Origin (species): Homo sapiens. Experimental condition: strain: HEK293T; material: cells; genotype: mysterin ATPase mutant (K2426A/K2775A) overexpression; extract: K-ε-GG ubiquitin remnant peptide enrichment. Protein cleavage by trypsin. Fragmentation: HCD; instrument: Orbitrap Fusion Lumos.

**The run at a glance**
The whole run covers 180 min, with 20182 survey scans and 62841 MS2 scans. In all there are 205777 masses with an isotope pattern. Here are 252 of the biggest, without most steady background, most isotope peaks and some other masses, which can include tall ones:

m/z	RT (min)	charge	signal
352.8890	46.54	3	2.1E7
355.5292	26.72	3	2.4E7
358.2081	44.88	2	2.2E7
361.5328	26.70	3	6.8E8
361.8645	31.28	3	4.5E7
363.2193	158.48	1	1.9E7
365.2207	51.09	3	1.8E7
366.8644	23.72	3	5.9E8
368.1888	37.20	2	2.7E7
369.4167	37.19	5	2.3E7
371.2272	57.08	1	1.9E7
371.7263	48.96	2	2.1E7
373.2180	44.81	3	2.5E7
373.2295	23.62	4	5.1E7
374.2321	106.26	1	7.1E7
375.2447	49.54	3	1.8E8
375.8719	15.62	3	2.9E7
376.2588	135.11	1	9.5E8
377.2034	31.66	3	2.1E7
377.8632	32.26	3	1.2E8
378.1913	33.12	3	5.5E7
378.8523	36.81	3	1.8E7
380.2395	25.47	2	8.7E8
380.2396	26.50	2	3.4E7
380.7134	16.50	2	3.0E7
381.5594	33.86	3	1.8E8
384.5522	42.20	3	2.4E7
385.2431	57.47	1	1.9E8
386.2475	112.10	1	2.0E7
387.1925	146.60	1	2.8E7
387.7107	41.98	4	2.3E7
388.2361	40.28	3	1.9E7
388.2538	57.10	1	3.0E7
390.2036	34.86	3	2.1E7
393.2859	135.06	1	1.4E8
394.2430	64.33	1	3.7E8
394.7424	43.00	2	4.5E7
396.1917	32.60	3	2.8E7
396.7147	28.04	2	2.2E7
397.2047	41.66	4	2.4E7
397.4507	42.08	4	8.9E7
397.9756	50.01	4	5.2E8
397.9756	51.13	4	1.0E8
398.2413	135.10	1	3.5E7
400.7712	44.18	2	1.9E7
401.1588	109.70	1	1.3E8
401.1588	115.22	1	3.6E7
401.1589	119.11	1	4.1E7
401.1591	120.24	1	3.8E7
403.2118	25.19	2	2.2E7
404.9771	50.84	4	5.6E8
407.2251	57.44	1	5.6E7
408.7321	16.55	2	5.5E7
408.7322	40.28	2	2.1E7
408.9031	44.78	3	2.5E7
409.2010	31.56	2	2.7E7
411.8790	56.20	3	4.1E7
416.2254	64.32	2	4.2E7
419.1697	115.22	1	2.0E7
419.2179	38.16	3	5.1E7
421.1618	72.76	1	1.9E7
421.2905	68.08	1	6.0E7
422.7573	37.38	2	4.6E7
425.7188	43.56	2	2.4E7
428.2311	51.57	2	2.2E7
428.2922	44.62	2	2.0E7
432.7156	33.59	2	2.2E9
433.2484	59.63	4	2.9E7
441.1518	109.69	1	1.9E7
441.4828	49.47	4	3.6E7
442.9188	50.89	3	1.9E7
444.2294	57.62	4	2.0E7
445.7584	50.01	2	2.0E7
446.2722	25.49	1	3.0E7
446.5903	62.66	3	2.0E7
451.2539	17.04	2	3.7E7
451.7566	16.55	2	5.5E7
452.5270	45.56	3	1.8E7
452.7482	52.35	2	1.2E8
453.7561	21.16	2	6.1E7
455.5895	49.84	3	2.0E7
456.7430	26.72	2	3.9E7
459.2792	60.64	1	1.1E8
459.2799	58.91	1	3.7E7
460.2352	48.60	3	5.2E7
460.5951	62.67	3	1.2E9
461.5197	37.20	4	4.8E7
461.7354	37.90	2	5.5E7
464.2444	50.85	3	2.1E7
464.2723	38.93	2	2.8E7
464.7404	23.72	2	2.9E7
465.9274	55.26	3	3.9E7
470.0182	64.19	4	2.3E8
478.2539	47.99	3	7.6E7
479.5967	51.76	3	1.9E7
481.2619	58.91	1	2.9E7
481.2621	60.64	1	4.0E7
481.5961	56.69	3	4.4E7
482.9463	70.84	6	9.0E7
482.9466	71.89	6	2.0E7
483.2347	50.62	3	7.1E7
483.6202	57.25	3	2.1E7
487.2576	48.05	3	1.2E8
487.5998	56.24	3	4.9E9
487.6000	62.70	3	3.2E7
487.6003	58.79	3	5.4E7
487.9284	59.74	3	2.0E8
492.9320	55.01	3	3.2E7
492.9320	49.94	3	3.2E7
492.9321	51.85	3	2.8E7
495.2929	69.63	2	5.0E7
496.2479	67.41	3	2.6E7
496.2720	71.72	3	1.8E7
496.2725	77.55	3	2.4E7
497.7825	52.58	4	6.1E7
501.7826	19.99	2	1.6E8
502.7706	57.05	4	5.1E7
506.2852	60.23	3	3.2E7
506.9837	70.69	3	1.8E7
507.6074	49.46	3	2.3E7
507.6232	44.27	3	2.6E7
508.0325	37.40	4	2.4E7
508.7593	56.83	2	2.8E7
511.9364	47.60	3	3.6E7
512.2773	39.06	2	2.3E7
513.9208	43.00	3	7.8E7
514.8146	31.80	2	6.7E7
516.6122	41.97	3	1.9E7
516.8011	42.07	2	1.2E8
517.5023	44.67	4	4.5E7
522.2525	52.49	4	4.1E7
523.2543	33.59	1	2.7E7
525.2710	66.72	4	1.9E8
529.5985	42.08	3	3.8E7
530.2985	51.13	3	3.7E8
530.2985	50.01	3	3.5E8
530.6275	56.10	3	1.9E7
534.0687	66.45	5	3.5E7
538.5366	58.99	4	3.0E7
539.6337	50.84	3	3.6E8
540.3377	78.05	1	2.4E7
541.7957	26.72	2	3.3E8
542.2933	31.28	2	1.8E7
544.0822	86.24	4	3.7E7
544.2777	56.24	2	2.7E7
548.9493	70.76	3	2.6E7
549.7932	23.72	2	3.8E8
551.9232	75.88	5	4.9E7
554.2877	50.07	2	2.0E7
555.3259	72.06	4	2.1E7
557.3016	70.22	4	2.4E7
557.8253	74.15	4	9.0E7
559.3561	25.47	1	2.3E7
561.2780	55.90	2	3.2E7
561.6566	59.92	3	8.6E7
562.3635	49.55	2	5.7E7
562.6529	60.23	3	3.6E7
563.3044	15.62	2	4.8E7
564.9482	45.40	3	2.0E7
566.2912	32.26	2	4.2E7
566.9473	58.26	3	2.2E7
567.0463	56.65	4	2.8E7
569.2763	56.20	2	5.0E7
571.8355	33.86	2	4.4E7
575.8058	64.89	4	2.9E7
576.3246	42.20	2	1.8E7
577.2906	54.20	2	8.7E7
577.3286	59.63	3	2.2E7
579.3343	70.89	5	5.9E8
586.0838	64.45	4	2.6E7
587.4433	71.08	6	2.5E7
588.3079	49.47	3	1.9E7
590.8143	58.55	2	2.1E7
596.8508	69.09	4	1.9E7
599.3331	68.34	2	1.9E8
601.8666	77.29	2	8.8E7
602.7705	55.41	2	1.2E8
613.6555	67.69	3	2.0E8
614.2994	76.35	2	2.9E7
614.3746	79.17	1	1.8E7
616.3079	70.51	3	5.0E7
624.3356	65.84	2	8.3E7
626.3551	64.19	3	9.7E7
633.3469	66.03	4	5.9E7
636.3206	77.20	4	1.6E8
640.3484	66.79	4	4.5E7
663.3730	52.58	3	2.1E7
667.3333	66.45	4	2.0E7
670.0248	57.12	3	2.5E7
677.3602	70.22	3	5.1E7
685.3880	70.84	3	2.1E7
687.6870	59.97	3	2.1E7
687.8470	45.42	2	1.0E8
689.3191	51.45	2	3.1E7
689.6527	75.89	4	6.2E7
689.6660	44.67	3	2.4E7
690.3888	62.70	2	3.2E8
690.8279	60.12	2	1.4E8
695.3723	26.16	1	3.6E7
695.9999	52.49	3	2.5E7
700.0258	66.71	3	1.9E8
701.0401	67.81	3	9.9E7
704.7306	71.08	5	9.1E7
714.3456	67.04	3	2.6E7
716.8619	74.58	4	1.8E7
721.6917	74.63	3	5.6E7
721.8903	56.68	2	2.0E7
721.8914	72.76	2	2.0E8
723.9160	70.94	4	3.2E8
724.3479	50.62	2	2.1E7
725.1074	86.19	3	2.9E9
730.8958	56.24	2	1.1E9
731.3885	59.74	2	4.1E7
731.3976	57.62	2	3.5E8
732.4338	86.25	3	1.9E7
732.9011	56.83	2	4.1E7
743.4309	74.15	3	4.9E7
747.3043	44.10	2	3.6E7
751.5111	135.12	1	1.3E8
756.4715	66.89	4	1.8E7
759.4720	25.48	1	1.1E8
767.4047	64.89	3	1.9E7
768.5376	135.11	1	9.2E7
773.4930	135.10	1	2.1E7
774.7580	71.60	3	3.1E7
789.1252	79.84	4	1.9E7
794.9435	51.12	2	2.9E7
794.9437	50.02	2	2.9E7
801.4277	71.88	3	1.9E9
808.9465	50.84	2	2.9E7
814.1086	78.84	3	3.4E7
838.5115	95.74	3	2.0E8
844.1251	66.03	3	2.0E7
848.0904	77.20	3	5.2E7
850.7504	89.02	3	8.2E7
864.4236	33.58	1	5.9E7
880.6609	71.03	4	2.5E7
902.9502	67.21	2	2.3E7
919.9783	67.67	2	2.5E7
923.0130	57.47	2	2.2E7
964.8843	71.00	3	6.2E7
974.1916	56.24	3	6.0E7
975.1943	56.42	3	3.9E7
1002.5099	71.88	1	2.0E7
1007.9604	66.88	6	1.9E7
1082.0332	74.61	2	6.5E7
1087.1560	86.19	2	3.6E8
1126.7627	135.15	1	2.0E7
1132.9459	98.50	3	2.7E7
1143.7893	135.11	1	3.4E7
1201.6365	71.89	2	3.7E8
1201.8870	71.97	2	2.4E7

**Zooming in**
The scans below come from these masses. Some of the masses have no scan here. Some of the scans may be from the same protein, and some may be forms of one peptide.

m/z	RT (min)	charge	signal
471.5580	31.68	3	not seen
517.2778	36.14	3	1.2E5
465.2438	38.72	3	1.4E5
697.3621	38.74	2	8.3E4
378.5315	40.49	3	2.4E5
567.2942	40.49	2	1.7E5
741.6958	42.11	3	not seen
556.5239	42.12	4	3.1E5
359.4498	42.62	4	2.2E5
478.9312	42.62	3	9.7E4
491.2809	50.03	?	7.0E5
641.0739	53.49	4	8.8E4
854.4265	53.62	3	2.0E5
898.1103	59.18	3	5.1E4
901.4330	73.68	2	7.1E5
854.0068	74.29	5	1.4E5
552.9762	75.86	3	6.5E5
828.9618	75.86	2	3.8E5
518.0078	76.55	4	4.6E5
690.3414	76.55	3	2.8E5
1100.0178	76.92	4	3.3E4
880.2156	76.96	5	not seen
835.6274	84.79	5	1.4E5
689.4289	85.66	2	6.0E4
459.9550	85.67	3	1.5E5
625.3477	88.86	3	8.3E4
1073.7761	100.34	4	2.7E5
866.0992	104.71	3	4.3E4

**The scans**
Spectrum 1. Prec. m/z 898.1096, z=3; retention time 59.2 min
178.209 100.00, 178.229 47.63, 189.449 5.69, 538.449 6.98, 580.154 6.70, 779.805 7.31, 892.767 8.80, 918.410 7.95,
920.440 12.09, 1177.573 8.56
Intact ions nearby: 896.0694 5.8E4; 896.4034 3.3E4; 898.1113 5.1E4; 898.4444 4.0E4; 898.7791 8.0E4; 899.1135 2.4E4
Top hit: K[+114.0429]PYQLIAQDNETEKPIDSETKM - 0.55 or KPYQLIAQDNETEK[+114.0429]PIDSETKM - 0.05
The peaks do not settle the modification site.
Peak assignments for the leading candidate:
y8	920.440
y10	1177.573
y16++	918.410

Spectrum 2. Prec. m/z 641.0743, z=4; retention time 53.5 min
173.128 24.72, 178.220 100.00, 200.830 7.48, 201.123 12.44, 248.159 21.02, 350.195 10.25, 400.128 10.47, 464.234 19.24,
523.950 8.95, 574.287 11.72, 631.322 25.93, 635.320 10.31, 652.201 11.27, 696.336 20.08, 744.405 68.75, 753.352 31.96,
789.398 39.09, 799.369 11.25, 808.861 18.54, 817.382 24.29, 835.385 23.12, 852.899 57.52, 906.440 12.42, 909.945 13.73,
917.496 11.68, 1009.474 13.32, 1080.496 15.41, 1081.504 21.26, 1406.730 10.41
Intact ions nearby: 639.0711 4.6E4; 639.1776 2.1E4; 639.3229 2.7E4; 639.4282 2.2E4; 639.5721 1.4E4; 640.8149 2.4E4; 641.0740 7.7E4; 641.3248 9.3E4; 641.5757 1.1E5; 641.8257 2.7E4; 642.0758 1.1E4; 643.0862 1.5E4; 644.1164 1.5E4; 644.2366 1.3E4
Top hit: K[+114.0429]PYQLIAQDNETEKPIDSETK - 0.99
Peak assignments:
y2	248.159
y4	464.234
y7	789.398
y8	917.496
y13++	753.352
y14++	817.382
y15++	852.899
b4	631.322
b5	744.405
y14-NH3++	808.861

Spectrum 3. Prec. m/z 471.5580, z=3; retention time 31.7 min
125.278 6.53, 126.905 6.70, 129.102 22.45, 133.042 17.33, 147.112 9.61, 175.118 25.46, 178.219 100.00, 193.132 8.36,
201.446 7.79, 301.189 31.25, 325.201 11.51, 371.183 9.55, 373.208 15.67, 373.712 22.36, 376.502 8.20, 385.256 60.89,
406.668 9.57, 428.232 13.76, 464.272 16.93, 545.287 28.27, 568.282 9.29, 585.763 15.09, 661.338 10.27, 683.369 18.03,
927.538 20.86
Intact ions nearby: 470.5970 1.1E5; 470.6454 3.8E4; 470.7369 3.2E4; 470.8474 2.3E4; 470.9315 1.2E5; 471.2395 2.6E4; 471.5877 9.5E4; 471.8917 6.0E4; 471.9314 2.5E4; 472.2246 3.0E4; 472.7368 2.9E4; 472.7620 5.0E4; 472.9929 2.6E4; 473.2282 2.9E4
Top hit: K[+114.0429]HEETEC[+57.0215]PLR - 0.90
Peak assignments:
y1	175.118
y3	385.256
y3++	193.132
y4	545.287
y9++	585.763
immonium C(cam)	133.042

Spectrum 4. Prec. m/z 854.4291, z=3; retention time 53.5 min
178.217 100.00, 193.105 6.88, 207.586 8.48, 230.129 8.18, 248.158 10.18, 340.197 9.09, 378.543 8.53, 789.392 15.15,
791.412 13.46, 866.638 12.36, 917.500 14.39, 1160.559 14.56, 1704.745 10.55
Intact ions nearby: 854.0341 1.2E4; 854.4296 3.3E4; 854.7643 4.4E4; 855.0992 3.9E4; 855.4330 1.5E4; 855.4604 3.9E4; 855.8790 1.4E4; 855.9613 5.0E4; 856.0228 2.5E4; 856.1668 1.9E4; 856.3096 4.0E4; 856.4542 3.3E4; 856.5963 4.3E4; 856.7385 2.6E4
Same neutral mass as scan 2, at another charge and at about the same time. Recurring here: that scan's y2, y7 and y8.
Top hit: K[+114.0429]PYQLIAQDNETEKPIDSETK - 0.60
Peak assignments:
y2	248.158
y7	789.392
y8	917.500
b2	340.197

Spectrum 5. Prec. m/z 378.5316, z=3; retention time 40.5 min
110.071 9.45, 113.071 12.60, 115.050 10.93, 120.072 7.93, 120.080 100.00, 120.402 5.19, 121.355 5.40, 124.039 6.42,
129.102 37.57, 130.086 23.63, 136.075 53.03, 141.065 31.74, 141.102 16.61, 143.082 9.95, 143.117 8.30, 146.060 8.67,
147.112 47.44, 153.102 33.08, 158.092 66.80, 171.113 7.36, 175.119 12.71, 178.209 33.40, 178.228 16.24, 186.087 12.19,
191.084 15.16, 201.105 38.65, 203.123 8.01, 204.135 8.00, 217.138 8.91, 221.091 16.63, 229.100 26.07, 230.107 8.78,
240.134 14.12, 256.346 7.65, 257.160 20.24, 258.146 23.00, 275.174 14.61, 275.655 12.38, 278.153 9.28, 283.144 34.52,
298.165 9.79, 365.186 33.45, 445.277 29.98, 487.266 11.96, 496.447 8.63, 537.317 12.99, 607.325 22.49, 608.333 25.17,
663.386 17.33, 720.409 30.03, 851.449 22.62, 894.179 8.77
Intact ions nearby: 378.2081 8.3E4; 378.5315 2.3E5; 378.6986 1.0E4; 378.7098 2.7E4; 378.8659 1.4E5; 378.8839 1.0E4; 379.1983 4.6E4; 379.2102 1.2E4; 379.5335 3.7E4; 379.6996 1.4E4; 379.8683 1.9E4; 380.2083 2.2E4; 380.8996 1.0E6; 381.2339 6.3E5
Top hit: NAPMLK[+114.0429]SMK - 0.99
Peak assignments:
y1	147.112
y2	278.153
y3	365.186
y4	607.325
y5	720.409
y6	851.449
b2	186.087
b3	283.144
y1-H2O	129.102
y1-NH3	130.086
a2	158.092

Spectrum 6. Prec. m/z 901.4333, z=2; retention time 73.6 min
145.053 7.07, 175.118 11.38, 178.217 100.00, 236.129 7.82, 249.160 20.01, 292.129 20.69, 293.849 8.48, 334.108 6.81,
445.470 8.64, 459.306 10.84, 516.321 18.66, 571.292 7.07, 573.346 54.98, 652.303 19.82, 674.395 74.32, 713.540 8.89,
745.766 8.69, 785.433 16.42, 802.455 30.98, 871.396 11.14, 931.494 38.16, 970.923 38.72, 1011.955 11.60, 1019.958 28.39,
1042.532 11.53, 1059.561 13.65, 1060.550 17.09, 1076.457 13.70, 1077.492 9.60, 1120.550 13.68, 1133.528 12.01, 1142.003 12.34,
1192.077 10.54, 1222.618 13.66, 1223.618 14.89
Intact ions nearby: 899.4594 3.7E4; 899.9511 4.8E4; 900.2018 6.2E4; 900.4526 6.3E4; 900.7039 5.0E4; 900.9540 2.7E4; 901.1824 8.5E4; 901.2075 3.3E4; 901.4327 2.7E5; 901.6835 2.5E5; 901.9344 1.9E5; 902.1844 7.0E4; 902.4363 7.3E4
Top hit: none found

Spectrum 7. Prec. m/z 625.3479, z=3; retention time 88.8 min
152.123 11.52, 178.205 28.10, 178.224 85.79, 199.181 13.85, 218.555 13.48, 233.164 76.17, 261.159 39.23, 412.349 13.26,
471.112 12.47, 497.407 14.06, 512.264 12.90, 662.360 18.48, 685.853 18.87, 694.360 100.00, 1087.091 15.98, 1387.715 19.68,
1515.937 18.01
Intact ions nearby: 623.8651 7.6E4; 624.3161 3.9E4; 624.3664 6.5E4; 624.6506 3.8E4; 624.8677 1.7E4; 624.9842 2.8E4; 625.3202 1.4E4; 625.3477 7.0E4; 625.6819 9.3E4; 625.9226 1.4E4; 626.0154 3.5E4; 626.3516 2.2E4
Top hit: FLILPDMLK[+114.0429]NAPM[+15.9949]LK - 0.35 or FLILPDM[+15.9949]LK[+114.0429]NAPMLK - 0.25
The peaks do not settle the modification site.
Peak assignments for the leading candidate:
y11	1387.715
y11++	694.360
b2	261.159
y11-CH4SO++	662.360
y11-NH3++	685.853
a2	233.164

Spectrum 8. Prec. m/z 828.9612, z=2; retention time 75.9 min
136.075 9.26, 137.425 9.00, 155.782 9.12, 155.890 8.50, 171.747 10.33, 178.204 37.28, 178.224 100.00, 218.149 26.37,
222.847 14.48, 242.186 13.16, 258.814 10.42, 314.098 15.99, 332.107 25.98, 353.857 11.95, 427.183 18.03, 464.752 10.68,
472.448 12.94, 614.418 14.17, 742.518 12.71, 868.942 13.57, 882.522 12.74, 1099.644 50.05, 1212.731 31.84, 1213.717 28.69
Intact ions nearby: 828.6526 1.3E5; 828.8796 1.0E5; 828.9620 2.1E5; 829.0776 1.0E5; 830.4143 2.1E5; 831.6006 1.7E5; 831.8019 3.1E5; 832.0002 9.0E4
Top hit: EDSILDQK[+114.0429]VALLKA - 0.90
Peak assignments:
y2	218.149
y6	614.418
y9	1099.644
y10	1212.731
b3	332.107
b3-H2O	314.098
b4-H2O	427.183

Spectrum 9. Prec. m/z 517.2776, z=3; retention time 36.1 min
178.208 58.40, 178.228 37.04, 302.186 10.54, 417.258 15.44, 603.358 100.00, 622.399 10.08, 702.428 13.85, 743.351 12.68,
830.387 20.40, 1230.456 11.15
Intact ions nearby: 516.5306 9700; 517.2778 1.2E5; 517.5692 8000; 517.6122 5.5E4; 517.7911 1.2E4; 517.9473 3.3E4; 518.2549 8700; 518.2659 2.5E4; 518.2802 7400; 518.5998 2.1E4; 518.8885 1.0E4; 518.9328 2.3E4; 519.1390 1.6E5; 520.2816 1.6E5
Top hit: KDVETTSSVSVK[+114.0429]R - 0.90
Peak assignments:
y2	417.258
y4	603.358
y4++	302.186
y5	702.428
b7-H2O	743.351
b8-H2O	830.387

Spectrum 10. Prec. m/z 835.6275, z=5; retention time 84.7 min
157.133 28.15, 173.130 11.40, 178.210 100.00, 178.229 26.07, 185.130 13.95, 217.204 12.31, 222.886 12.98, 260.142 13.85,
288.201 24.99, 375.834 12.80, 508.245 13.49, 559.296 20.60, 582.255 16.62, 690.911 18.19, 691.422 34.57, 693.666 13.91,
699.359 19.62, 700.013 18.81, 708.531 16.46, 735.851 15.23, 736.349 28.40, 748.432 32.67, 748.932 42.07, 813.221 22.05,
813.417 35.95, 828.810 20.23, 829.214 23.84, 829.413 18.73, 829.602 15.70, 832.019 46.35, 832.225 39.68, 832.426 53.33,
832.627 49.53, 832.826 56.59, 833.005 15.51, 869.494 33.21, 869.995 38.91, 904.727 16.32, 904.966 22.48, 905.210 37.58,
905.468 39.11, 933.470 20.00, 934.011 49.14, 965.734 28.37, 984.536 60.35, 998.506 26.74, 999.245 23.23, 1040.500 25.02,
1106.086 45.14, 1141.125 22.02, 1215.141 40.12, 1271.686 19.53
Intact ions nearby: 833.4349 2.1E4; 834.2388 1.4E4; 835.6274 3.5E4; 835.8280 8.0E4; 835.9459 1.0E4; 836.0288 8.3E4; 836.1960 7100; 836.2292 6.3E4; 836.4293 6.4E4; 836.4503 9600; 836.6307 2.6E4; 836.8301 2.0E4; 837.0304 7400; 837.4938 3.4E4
Top hit: AIMKDPDDHTVC[+57.0215]HLLFANQTEK[+114.0429]DILLRPELEELR - 0.90
Peak assignments:
y2	288.201
y11++	690.911
y12++	748.432
y13++	869.494
y14++	934.011
y15++	984.536
y18++	1141.125
b2	185.130
b5	559.296
b18+++	693.666
b19+++	736.349
a2	157.133
precursor-H2O^5	832.019
precursor-NH3^5	832.225
y12++ isotope	748.932
precursor-NH3^5 isotope	832.426
precursor-NH3^5 2nd isotope	832.627
precursor-NH3^5 3rd isotope	832.826
y13++ isotope	869.995

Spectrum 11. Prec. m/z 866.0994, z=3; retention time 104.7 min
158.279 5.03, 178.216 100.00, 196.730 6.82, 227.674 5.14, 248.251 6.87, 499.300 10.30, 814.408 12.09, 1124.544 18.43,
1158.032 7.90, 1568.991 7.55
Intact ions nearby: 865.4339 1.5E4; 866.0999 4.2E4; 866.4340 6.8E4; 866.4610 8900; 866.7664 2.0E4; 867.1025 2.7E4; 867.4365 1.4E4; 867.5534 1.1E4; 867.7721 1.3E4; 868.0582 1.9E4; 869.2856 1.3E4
Top hit: GK[+114.0429]ELDSNPFASLVFYWEPLNR - 0.60
Peak assignments:
y4	499.300
y6	814.408
y8	1124.544

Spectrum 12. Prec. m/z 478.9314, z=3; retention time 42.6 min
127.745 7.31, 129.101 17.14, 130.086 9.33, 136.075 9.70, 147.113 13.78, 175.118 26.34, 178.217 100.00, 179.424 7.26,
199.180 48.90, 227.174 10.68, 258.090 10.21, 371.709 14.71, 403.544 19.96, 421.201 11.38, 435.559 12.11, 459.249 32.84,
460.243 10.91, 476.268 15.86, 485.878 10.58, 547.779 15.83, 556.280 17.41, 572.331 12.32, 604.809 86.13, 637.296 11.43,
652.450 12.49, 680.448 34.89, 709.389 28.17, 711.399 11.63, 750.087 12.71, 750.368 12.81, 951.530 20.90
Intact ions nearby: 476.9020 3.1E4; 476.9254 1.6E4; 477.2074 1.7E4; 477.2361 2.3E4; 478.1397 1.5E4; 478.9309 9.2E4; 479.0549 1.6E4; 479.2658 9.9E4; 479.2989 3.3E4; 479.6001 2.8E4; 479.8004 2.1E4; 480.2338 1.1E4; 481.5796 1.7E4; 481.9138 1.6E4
Top hit: ILPC[+57.0215]K[+114.0429]HIFHR - 0.99
Peak assignments:
y1	175.118
y3	459.249
y4	572.331
y5	709.389
y6	951.530
y6++	476.268
y7++	556.280
y8++	604.809
y8+++	403.544
b2	227.174
y7-NH3++	547.779
a2	199.180
int(PC[+57.0215])	258.090
int(PC[+57.0215]K[+114.0429]HI)	750.368

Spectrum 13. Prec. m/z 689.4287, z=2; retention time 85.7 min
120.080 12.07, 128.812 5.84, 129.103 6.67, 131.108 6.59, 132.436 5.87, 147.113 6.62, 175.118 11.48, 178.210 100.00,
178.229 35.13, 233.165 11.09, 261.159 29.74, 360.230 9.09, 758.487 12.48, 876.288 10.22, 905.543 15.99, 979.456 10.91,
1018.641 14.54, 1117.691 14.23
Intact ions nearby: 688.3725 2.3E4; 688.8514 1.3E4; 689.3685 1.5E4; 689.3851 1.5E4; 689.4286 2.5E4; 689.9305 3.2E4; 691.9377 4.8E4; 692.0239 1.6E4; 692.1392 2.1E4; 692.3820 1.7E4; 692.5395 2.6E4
Top hit: LFVLFGAEILKK - 0.90
Peak assignments:
y1	147.113
y7	758.487
y8	905.543
y9	1018.641
y10	1117.691
b2	261.159
b3	360.230
y1-H2O	129.103
a2	233.165
immonium F	120.080

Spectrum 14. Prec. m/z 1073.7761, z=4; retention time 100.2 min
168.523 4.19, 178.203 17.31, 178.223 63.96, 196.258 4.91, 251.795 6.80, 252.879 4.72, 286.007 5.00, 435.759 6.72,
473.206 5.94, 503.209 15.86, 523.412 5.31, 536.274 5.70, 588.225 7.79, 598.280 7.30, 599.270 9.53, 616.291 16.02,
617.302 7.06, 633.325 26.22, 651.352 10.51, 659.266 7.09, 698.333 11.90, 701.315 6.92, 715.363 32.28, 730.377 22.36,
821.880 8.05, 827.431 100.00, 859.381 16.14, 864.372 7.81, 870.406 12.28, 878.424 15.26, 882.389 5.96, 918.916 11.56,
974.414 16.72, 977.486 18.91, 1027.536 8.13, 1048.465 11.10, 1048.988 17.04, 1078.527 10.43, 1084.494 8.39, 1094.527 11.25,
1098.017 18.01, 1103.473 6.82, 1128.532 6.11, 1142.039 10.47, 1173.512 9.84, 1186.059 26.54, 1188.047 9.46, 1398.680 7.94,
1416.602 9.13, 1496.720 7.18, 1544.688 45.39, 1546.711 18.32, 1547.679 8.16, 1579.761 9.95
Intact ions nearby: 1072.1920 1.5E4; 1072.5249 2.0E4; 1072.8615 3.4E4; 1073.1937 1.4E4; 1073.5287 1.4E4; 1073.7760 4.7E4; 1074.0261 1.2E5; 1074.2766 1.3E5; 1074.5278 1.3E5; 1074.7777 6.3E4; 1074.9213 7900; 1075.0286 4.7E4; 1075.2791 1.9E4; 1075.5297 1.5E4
Top hit: none found

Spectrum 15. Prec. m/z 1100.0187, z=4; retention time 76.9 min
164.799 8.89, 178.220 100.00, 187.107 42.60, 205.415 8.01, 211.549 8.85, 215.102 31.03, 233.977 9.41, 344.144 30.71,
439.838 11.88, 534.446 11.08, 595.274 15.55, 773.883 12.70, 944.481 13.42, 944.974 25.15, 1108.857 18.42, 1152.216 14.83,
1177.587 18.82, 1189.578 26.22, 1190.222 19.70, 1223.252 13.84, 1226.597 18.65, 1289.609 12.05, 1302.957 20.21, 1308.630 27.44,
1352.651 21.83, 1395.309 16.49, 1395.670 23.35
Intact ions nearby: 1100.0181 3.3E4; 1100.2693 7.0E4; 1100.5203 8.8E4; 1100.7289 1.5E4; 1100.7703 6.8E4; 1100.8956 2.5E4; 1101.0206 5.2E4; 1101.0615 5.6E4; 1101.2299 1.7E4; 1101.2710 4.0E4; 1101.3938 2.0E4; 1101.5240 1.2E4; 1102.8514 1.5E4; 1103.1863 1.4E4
Top hit: DVEMGNSVIEENEMKK[+114.0429]PYQLIAQDNETEKPIDSETKM - 0.20 or DVEMGNSVIEENEMK[+114.0429]KPYQLIAQDNETEKPIDSETKM - 0.20 or DVEMGNSVIEENEMKKPYQLIAQDNETEK[+114.0429]PIDSETKM - 0.10 or DVEMGNSVIEENEMKKPYQLIAQDNETEKPIDSETK[+114.0429]M - 0.05
The peaks do not settle the modification site.
Peak assignments for the leading candidate:
y5	595.274
y10	1177.587
b2	215.102
b3	344.144
b22-NH3++	1308.630
a2	187.107

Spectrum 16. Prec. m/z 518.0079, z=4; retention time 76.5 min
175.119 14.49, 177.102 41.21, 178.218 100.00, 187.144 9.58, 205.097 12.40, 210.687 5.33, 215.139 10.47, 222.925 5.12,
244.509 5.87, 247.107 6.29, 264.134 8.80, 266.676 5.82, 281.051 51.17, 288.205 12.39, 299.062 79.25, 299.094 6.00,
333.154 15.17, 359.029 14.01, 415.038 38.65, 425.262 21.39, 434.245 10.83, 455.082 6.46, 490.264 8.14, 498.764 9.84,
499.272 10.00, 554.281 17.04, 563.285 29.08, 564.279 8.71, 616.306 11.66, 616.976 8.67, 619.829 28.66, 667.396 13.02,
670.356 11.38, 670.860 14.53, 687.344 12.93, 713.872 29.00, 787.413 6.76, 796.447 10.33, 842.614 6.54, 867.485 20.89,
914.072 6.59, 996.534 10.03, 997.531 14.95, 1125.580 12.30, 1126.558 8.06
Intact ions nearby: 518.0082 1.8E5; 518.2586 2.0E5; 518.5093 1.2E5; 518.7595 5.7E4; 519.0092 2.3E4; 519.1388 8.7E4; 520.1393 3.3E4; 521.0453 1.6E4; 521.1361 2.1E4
Top hit: GFQYFSTLEEAEK[+114.0429]HLR - 0.99
Peak assignments:
y1	175.119
y2	288.205
y3	425.262
y4	667.396
y5	796.447
y6	867.485
y6++	434.245
y7	996.534
y7++	498.764
y8	1125.580
y8++	563.285
y9++	619.829
y10++	670.356
y11++	713.872
y12++	787.413
b2	205.097
b3	333.154
y8-H2O++	554.281
a2	177.102
int(TL-CO)	187.144
int(TL)	215.139
y10++ isotope	670.860

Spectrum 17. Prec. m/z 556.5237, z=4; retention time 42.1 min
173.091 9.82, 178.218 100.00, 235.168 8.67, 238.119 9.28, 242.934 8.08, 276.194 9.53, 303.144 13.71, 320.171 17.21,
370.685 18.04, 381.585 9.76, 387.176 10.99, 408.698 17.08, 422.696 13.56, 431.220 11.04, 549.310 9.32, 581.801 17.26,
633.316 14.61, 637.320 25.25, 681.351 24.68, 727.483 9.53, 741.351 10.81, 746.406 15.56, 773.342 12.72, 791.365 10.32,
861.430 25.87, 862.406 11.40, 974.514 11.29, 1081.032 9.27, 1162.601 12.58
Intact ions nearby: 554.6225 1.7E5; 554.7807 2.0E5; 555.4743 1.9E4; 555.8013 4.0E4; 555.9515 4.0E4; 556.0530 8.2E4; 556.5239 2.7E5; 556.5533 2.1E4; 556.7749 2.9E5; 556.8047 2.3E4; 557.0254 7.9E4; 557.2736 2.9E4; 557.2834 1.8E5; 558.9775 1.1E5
Top hit: TK[+114.0429]SDSGTAAQTSLDIDKNEK - 0.90
Peak assignments:
y5	633.316
y6	746.406
y7	861.430
y8	974.514
y10	1162.601
y10++	581.801
y12++	681.351
b3	431.220
b7	791.365
b8	862.406
y11-NH3++	637.320
b7-H2O	773.342
b7-H2O++	387.176
b8-H2O++	422.696
int(TA)	173.091

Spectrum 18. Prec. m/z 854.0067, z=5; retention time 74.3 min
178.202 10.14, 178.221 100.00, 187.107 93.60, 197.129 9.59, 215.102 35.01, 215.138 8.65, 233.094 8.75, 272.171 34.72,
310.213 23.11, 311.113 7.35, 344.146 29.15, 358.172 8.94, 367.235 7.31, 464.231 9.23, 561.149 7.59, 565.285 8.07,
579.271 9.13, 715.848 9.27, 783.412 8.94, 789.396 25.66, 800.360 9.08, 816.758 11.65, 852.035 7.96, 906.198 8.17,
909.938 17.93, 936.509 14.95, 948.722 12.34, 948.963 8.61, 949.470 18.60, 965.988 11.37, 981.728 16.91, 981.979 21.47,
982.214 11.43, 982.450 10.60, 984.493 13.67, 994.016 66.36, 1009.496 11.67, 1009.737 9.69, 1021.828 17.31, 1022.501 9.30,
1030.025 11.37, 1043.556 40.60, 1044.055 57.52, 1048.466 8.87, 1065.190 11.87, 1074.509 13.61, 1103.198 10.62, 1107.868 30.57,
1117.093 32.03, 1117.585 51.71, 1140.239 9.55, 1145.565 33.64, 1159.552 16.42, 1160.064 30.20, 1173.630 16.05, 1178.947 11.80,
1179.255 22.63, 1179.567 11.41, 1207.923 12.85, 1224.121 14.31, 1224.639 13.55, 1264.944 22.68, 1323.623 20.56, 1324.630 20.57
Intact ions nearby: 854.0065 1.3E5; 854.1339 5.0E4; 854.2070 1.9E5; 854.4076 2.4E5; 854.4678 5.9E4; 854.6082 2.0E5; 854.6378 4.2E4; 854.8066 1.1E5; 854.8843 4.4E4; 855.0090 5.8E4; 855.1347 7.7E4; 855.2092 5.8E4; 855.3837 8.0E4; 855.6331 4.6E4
Top hit: DVEMGNSVIEENEMK[+114.0429]KPYQLIAQDNETEKPIDSETK - 0.80 or DVEMGNSVIEENEMKK[+114.0429]PYQLIAQDNETEKPIDSETK - 0.10
The peaks do not settle the modification site.
Peak assignments for the leading candidate:
y4	464.231
y5	579.271
y7	789.396
y17++	965.988
y18++	1030.025
y20++	1160.064
y21++	1224.121
y25+++	1021.828
y27+++	1107.868
y28+++	1145.565
b2	215.102
b3	344.146
y10-H2O++	565.285
a2	187.107
int(GNSV)	358.172

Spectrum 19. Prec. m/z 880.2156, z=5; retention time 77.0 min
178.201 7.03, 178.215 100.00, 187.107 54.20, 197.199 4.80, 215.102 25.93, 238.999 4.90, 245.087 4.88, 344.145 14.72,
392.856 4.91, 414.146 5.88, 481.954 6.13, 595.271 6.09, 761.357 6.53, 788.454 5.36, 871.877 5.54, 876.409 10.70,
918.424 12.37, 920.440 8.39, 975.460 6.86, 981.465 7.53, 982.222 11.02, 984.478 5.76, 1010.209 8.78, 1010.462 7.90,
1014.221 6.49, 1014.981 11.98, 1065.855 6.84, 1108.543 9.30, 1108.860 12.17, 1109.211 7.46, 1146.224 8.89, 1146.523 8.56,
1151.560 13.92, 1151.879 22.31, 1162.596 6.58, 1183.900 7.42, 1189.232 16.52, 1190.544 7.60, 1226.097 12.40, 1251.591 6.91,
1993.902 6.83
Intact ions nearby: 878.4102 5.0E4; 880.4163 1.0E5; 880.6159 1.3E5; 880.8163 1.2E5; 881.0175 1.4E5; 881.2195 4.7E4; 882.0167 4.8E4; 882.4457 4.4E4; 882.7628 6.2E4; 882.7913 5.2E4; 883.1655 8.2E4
Top hit: DVEMGNSVIEENEMKK[+114.0429]PYQLIAQDNETEKPIDSETKM - 0.45 or DVEMGNSVIEENEMK[+114.0429]KPYQLIAQDNETEKPIDSETKM - 0.45
The peaks do not settle the modification site.
Peak assignments for the leading candidate:
y5	595.271
y8	920.440
y13++	761.357
y16++	918.424
y24+++	984.478
y27+++	1108.543
y28+++	1151.560
y29+++	1189.232
b2	215.102
b3	344.145
a2	187.107

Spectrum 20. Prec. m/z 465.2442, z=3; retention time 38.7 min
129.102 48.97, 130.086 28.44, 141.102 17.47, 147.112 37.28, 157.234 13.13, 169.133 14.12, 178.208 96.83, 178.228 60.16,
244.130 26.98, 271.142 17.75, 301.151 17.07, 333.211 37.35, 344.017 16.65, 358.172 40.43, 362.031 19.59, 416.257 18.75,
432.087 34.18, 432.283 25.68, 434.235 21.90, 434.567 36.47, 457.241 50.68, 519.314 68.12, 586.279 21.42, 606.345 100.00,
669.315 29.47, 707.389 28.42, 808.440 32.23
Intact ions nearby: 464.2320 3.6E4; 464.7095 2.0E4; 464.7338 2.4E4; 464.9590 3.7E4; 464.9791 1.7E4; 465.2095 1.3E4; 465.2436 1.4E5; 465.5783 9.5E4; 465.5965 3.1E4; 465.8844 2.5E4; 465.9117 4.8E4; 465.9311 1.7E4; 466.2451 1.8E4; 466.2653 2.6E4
Top hit: K[+114.0429]DVETTSSVSVK - 0.99
Peak assignments:
y1	147.112
y3	333.211
y4	432.283
y5	519.314
y6	606.345
y7	707.389
y8	808.440
b2	358.172
b3	457.241
b4	586.279
y1-H2O	129.102
y1-NH3	130.086
b5-H2O	669.315

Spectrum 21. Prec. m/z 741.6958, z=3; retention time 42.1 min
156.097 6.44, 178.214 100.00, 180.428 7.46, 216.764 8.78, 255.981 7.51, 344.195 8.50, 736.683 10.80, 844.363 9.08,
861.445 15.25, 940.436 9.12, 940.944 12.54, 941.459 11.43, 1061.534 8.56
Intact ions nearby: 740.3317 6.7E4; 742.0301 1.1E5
Top hit: TK[+114.0429]SDSGTAAQTSLDIDKNEK - 0.60
Peak assignments:
y7	861.445
y9	1061.534
y18++	940.436
b2	344.195
y18++ isotope	940.944

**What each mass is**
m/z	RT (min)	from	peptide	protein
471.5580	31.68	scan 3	K[+114.0429]HEETEC[+57.0215]PLR	TRAFD1
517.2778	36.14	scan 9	KDVETTSSVSVK[+114.0429]R	UIMC1
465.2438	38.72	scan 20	K[+114.0429]DVETTSSVSVK	UIMC1
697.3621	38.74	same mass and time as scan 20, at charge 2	K[+114.0429]DVETTSSVSVK	UIMC1
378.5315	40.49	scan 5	NAPMLK[+114.0429]SMK	SNRPD3
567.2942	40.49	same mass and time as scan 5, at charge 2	NAPMLK[+114.0429]SMK	SNRPD3
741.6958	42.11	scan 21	TK[+114.0429]SDSGTAAQTSLDIDKNEK (uncertain)	UIMC1, if the peptide is right
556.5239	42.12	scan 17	TK[+114.0429]SDSGTAAQTSLDIDKNEK	UIMC1
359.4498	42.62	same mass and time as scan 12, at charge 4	ILPC[+57.0215]K[+114.0429]HIFHR	RNF149
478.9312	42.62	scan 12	ILPC[+57.0215]K[+114.0429]HIFHR	RNF149
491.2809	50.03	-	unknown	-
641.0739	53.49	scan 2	K[+114.0429]PYQLIAQDNETEKPIDSETK	SLC1A3
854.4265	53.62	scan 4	K[+114.0429]PYQLIAQDNETEKPIDSETK (uncertain)	SLC1A3, if the peptide is right
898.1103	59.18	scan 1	K[+114.0429]PYQLIAQDNETEKPIDSETKM (uncertain)	SLC1A3, if the peptide is right
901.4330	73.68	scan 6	unknown	-
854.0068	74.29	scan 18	DVEMGNSVIEENEMK[+114.0429]KPYQLIAQDNETEKPIDSETK (site uncertain)	SLC1A3
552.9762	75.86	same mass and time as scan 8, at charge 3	EDSILDQK[+114.0429]VALLKA	SLC26A11
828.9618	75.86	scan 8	EDSILDQK[+114.0429]VALLKA	SLC26A11
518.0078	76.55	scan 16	GFQYFSTLEEAEK[+114.0429]HLR	SLC26A11
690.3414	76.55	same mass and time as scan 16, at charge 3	GFQYFSTLEEAEK[+114.0429]HLR	SLC26A11
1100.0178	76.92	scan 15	DVEMGNSVIEENEMKK[+114.0429]PYQLIAQDNETEKPIDSETKM (only a guess)	SLC1A3, if the peptide is right
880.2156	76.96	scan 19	DVEMGNSVIEENEMKK[+114.0429]PYQLIAQDNETEKPIDSETKM (site uncertain)	SLC1A3
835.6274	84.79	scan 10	AIMKDPDDHTVC[+57.0215]HLLFANQTEK[+114.0429]DILLRPELEELR	CYB5R3
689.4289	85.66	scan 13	LFVLFGAEILKK	TALDO1
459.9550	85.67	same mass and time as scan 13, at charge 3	LFVLFGAEILKK	TALDO1
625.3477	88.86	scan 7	FLILPDMLK[+114.0429]NAPM[+15.9949]LK (only a guess)	SNRPD3, if the peptide is right
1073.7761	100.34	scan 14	unknown	-
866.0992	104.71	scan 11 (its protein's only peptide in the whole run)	GK[+114.0429]ELDSNPFASLVFYWEPLNR (uncertain)	PNPO, if the peptide is right (rests on one peptide)

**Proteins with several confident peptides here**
- Scans 2, 18 and 19: 3 peptides of Excitatory amino acid transporter 1 (SLC1A3, P43003). These scans cover residues 506-542 of its 542 residues. Scans 1, 4 and 15 may belong here too.
- Scans 8 and 16: 2 peptides of Sodium-independent sulfate anion transporter (SLC26A11, Q86WA9). These scans cover residues 566-581 and 593-606 of its 606 residues.
- Scans 9, 17 and 20: 3 peptides of BRCA1-A complex subunit RAP80 (UIMC1, Q96RL1). These scans cover residues 20-32 and 543-562 of its 719 residues. Scan 21 may belong here too.